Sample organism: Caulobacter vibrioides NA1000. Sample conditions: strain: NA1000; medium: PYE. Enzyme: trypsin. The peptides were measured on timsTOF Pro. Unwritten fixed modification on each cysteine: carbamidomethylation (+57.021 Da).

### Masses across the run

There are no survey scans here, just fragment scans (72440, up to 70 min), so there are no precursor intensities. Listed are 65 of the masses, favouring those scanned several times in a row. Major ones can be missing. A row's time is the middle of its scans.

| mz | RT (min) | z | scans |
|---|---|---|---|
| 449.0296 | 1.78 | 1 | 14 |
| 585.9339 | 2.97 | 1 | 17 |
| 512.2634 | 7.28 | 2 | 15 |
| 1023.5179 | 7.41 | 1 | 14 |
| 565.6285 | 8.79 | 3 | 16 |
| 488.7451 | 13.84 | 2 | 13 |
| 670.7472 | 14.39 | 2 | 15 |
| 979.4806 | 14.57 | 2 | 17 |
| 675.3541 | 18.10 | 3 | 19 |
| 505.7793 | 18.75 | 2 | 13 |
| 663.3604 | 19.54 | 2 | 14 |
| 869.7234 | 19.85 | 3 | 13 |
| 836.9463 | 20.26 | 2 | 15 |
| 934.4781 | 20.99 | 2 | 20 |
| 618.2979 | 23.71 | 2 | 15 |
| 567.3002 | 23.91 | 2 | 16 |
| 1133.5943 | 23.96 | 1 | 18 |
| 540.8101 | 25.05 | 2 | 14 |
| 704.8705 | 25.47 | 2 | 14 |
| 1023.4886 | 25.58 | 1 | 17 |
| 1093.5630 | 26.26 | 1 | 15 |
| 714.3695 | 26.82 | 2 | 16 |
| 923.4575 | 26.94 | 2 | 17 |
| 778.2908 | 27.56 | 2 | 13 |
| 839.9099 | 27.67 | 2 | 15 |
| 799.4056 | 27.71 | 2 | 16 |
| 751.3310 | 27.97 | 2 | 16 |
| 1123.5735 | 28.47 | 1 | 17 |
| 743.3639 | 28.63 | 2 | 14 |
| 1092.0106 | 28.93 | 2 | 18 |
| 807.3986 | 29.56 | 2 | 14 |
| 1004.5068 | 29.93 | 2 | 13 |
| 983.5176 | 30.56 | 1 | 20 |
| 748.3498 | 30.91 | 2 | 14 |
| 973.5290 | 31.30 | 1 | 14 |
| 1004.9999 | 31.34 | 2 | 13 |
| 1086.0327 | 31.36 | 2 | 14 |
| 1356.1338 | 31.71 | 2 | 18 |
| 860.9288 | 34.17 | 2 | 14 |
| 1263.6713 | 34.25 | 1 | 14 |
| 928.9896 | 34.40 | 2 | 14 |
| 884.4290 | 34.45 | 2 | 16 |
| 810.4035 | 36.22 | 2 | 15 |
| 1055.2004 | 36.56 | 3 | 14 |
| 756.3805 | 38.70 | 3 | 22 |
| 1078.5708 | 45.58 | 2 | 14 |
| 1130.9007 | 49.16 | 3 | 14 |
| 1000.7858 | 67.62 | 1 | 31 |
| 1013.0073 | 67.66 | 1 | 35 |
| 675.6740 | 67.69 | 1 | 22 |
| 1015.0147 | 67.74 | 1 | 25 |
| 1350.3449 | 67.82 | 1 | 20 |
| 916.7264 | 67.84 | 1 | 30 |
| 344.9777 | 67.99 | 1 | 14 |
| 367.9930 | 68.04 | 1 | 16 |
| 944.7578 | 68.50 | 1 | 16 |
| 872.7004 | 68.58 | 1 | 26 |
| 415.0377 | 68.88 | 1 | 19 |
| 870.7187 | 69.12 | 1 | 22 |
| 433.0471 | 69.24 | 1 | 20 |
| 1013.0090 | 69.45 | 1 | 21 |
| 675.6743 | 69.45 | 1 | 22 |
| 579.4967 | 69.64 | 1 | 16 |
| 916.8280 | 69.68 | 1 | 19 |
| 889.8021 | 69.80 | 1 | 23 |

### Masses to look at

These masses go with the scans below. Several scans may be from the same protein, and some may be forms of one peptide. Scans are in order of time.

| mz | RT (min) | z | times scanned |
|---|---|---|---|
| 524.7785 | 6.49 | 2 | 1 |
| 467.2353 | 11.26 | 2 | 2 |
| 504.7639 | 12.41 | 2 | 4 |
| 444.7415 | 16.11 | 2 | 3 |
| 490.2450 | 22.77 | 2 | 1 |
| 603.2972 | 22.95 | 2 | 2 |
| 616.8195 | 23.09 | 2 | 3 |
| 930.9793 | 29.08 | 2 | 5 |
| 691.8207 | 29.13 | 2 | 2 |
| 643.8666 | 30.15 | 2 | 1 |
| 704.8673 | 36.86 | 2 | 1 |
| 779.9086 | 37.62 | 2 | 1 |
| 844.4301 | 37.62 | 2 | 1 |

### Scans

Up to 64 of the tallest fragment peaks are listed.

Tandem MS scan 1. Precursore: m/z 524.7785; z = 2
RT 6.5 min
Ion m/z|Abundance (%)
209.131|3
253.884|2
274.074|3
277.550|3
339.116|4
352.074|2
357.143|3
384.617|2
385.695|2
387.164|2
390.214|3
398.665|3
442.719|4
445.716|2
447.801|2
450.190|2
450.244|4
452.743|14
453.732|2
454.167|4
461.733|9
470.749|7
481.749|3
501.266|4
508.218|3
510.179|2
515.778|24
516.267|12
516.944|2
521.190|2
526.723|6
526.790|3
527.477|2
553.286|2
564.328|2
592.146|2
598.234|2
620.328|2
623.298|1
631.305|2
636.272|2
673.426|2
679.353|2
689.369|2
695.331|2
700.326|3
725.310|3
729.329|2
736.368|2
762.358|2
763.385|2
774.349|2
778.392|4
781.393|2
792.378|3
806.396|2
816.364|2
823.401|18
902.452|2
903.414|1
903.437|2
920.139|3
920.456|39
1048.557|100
Putative peptide: KPSGDFNRK (prob. 99%)
Protein: Ribonucleoside-diphosphate reductase (CCNA_03607, A0A0H3CC10)
Annotated peaks:
564.328,y4
679.353,y5
736.368,y6
823.401,y7
920.456,y8
902.452,b8
903.437,y8-NH3
209.131,b2-NH3
729.329,b7-NH3
442.719,b8-H2O++
515.778,precursor-H2O++
516.267,precursor-NH3++
1048.557,precursor
357.143,int PSGD

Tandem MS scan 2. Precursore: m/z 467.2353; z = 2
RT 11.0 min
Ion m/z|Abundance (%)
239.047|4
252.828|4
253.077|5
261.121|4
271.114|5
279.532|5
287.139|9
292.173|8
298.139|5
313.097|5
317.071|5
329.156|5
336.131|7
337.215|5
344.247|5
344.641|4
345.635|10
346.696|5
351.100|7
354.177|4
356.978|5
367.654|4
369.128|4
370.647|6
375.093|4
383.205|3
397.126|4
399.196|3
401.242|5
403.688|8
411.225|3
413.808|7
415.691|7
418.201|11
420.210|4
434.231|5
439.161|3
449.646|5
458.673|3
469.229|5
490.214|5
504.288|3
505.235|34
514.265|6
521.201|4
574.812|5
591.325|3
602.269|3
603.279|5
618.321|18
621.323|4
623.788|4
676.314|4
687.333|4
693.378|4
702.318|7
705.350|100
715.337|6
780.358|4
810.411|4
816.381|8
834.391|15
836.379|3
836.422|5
Putative peptide: VESLSGGER (prob. 99%)
Protein: ABC transporter ATP-binding protein (CCNA_01769, A0A0H3C913)
Annotated peaks:
418.201,y4
505.235,y5
618.321,y6
705.350,y7
834.391,y8
287.139,y2-NH3
687.333,y7-H2O
816.381,y8-H2O
298.139,b3-H2O
411.225,b4-H2O

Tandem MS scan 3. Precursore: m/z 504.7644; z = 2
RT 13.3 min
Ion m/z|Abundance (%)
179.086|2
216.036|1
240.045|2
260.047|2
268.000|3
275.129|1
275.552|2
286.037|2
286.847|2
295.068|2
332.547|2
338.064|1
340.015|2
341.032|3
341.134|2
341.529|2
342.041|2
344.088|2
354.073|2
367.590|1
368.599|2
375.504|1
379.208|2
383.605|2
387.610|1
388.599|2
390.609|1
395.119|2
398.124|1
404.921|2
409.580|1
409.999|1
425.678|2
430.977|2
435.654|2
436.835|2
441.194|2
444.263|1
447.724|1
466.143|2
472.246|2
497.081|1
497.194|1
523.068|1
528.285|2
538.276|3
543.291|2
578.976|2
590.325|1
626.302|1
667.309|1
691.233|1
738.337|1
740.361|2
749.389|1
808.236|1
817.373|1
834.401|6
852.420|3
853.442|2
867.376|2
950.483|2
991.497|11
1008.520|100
Putative peptide: RSVEASFGR (prob. 90%)
Protein: Conserved hypothetical membrane protein (CCNA_00605, A0A0H3C669)
Annotated peaks:
379.208,y3
852.420,y8
472.246,b4
543.291,b5
834.401,b8
817.373,b8-NH3
1008.520,precursor

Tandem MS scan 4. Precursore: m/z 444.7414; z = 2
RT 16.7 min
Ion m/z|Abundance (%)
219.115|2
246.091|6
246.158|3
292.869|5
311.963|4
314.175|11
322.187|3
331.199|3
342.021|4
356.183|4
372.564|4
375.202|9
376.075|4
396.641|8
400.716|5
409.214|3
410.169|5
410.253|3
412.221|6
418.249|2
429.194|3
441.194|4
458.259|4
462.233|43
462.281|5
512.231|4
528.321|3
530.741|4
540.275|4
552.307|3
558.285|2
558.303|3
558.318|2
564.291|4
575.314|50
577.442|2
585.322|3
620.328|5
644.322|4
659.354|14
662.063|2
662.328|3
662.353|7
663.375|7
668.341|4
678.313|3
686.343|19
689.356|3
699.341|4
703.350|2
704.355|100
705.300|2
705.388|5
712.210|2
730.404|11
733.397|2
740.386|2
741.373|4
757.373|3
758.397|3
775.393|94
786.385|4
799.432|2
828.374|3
Putative peptide: LAELSEAR (prob. 99%)
Protein: Zinc metalloprotease (CCNA_03619, A0A0H3CCN8)
Annotated peaks:
246.158,y2
375.202,y3
462.233,y4
575.314,y5
704.355,y6
775.393,y7
314.175,b3
558.285,y5-NH3
686.343,y6-H2O
757.373,y7-H2O

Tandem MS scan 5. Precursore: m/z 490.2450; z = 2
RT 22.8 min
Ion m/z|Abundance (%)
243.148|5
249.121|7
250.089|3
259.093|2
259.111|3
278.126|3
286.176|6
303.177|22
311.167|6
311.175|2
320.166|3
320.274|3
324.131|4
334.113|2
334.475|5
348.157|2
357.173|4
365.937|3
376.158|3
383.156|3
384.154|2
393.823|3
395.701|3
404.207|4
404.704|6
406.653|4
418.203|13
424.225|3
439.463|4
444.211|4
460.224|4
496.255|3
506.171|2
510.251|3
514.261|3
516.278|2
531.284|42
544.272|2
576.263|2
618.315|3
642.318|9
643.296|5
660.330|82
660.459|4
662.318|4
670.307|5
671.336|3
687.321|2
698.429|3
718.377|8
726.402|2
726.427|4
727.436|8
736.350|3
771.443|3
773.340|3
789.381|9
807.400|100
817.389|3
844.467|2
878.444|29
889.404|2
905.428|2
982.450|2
Putative peptide: TAFELDQR (prob. 99%)
Protein: Ribonucleoside-diphosphate reductase (CCNA_03607, A0A0H3CC10)
Annotated peaks:
303.177,y2
418.203,y3
531.284,y4
660.330,y5
807.400,y6
404.207,y6++
878.444,y7
320.166,b3
514.261,y4-NH3
642.318,y5-H2O
643.296,y5-NH3
789.381,y6-H2O
544.272,b5-H2O
348.157,int AFE

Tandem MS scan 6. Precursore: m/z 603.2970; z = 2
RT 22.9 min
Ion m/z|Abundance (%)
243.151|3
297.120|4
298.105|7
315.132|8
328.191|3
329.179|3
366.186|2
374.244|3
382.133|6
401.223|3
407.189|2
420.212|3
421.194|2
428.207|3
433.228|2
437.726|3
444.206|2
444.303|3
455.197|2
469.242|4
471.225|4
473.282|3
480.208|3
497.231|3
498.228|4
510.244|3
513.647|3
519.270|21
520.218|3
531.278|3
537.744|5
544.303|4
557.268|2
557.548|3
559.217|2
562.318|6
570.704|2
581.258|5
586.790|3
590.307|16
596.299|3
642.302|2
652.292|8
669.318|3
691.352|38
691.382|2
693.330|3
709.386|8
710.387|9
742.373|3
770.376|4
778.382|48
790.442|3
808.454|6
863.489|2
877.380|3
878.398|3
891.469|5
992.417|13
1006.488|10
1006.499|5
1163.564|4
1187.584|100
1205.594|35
Putative peptide: QADLSTAVMNR (prob. 99%)
Protein: Pentapeptide repeat protein (CCNA_01967, A0A0H3C9J2)
Annotated peaks:
519.270,y4
590.307,y5
691.352,y6
778.382,y7
891.469,y8
1006.499,y9
315.132,b3
428.207,b4
437.726,y8-NH3++
297.120,b3-H2O
298.105,b3-NH3
497.231,b5-H2O
498.228,b5-NH3
669.318,b7-H2O
1205.594,precursor

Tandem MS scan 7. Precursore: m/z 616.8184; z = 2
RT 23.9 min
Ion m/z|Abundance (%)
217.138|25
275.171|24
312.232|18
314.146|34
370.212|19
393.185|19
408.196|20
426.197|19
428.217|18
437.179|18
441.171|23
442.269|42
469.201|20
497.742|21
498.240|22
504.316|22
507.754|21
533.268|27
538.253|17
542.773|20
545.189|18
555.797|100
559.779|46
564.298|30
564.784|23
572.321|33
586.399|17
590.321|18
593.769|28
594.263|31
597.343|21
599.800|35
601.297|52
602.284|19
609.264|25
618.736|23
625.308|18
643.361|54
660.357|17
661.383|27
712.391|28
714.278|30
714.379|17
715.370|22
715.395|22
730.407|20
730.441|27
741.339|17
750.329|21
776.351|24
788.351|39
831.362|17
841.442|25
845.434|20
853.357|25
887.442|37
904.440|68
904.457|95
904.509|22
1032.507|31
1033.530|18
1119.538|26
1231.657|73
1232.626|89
Putative peptide: no confident match

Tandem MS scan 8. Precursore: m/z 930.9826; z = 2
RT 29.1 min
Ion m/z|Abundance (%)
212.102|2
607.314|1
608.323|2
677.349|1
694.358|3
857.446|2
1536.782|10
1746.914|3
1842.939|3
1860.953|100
Putative peptide: NPLPNASPGGVPNTEAIGR (prob. 90%)
Protein: NADH-quinone oxidoreductase subunit J (nuoJ, A0A0H3C9B2)
Annotated peaks:
857.446,y8
1536.782,y16
1746.914,y18
212.102,b2
607.314,b6
694.358,b7
1860.953,precursor

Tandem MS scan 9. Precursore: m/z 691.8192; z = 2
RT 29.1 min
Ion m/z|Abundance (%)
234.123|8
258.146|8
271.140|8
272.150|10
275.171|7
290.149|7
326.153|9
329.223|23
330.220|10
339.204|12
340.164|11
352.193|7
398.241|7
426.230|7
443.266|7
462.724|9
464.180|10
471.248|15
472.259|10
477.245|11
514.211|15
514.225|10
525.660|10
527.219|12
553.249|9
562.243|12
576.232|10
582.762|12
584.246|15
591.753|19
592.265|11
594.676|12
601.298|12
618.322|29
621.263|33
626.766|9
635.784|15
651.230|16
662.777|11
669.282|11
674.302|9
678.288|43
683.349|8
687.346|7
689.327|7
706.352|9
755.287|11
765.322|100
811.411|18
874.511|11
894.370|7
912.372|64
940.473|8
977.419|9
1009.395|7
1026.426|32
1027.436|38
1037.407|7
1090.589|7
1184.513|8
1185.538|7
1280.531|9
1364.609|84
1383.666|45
Putative peptide: LSGVNFSGAEMDR (prob. 99%)
Protein: Pentapeptide repeat protein (CCNA_01967, A0A0H3C9J2)
Annotated peaks:
290.149,y2
621.263,y5
678.288,y6
765.322,y7
912.372,y8
1026.426,y9
591.753,y11++
258.146,b3
471.248,b5
618.322,b6
894.370,y8-H2O
1009.395,y9-NH3
582.762,y11-H2O++
626.766,y12-NH3++
339.204,b4-H2O
601.298,b6-NH3
687.346,b7-H2O
271.140,int GVN
1027.436,y9 isotope

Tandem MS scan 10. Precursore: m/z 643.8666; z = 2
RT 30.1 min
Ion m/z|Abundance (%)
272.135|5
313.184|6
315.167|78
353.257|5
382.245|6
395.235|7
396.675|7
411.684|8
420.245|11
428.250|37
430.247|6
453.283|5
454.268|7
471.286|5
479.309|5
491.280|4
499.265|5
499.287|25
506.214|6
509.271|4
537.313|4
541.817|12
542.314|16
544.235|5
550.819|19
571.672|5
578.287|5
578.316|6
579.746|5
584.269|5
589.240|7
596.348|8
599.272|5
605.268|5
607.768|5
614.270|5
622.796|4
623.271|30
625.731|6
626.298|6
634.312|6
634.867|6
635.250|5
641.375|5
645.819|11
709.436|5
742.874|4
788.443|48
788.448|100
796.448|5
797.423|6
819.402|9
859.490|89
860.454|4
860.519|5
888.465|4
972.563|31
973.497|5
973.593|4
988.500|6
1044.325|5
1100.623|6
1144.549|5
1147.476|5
Putative peptide: SVQIAPLSASVSK (prob. 99%)
Protein: NADP-dependent malic enzyme (CCNA_03663, A0A0H3CFK2)
Annotated peaks:
420.245,y4
491.280,y5
578.316,y6
788.448,y8
859.490,y9
430.247,y9++
972.563,y10
1100.623,y11
550.819,y11++
315.167,b3
428.250,b4
499.287,b5
596.348,b6
709.436,b7
796.448,b8
541.817,y11-H2O++
542.314,y11-NH3++
634.867,precursor-H2O++
313.184,int QIA

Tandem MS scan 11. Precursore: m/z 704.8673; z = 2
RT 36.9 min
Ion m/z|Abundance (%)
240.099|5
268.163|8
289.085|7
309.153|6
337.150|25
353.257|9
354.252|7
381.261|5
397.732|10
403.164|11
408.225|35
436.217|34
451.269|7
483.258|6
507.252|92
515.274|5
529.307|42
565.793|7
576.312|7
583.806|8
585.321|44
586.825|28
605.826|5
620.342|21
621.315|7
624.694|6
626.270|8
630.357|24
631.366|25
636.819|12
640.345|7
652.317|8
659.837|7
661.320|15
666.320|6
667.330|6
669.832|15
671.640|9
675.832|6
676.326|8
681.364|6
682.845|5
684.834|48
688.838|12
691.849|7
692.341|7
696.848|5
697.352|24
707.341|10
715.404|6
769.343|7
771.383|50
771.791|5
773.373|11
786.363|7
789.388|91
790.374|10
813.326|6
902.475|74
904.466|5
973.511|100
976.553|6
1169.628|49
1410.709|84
Putative peptide: unknown

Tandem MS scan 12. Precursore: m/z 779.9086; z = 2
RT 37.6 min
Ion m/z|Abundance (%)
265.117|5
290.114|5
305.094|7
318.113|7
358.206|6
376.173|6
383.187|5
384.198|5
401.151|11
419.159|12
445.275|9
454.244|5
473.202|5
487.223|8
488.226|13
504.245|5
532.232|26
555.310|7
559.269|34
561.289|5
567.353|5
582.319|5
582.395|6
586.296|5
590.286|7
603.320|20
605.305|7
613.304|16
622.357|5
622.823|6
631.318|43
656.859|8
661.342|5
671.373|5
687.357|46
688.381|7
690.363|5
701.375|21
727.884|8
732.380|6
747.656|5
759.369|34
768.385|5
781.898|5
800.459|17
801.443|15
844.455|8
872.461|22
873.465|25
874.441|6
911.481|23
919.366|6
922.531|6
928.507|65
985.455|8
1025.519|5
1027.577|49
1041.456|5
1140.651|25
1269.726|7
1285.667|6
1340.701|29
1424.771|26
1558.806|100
Putative peptide: TGMELVQIKPGEGIS (prob. 99%)
Protein: NADH-quinone oxidoreductase subunit J (nuoJ, A0A0H3C9B2)
Annotated peaks:
559.269,y6
687.357,y7
800.459,y8
928.507,y9
1027.577,y10
1140.651,y11
1269.726,y12
290.114,b3
419.159,b4
631.318,b6
759.369,b7
872.461,b8
1340.701,b13
911.481,y9-NH3
401.151,b4-H2O
613.304,b6-H2O
603.320,a6
844.455,a8
1558.806,precursor
318.113,int GME
873.465,b8 isotope

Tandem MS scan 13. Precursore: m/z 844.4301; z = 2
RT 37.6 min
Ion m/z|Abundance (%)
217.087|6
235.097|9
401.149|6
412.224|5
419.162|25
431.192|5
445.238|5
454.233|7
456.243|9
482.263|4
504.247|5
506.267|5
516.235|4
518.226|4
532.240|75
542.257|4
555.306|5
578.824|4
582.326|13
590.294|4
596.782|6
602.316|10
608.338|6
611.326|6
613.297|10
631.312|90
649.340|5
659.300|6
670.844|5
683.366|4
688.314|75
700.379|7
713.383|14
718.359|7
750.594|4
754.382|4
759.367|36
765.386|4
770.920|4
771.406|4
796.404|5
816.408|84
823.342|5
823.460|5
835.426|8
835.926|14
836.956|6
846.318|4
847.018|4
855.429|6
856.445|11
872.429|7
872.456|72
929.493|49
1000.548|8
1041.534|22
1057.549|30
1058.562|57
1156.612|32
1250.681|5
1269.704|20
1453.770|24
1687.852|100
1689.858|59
Compared with scan 12, the neutral mass is about 129.04 Da heavier. Shared peaks include that scan's b4, b6, b7 and b8. Shifted by that mass: that scan's y6 to 688.314 (y7 here), y7 to 816.408 (y8 here), y8 to 929.493 (y9 here), y9 to 1057.549 (y10 here), y10 to 1156.612 (y11 here).
Putative peptide: TGMELVQIKPGEGISE (prob. 99%)
Protein: NADH-quinone oxidoreductase subunit J (nuoJ, A0A0H3C9B2)
Annotated peaks:
235.097,y2
688.314,y7
816.408,y8
929.493,y9
1057.549,y10
1156.612,y11
578.824,y11++
1269.704,y12
765.386,y14++
419.162,b4
532.240,b5
631.312,b6
759.367,b7
872.456,b8
1000.548,b9
670.844,b13++
1453.770,b14
770.920,b15++
516.235,y5-H2O
456.243,y9-H2O++
401.149,b4-H2O
613.297,b6-H2O
855.429,b8-NH3
504.247,a5
835.426,precursor-H2O++
835.926,precursor-NH3++
1687.852,precursor
431.192,int GMEL

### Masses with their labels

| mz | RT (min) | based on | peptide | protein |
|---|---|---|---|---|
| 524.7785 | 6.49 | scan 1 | KPSGDFNRK | Ribonucleoside-diphosphate reductase (A0A0H3CC10) |
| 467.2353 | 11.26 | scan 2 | VESLSGGER | ABC transporter ATP-binding protein (A0A0H3C913) |
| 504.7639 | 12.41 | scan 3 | RSVEASFGR | Conserved hypothetical membrane protein (A0A0H3C669) |
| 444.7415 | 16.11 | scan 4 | LAELSEAR | Zinc metalloprotease (A0A0H3CCN8) |
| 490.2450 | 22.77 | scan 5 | TAFELDQR | Ribonucleoside-diphosphate reductase (A0A0H3CC10) |
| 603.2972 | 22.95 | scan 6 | QADLSTAVMNR | Pentapeptide repeat protein (A0A0H3C9J2) |
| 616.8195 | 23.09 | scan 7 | no label | - |
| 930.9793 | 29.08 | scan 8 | NPLPNASPGGVPNTEAIGR | nuoJ |
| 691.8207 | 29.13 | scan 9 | LSGVNFSGAEMDR | Pentapeptide repeat protein (A0A0H3C9J2) |
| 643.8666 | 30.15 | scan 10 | SVQIAPLSASVSK | NADP-dependent malic enzyme (A0A0H3CFK2) |
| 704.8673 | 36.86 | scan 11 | no label | - |
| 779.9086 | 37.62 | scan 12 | TGMELVQIKPGEGIS | nuoJ |
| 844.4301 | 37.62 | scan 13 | TGMELVQIKPGEGISE | nuoJ |

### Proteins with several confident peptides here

- Scans 1 and 5: 2 peptides of Ribonucleoside-diphosphate reductase (CCNA_03607, A0A0H3CC10). These scans cover residues 210-218 and 531-538 of its 627 residues.
- Scans 6 and 9: 2 peptides of Pentapeptide repeat protein (CCNA_01967, A0A0H3C9J2). These scans cover residues 65-75 and 123-135 of its 165 residues.
- Scans 8, 12 and 13: 3 peptides of NADH-quinone oxidoreductase subunit J (nuoJ, A0A0H3C9B2). These scans cover residues 122-140 and 190-205 of its 205 residues.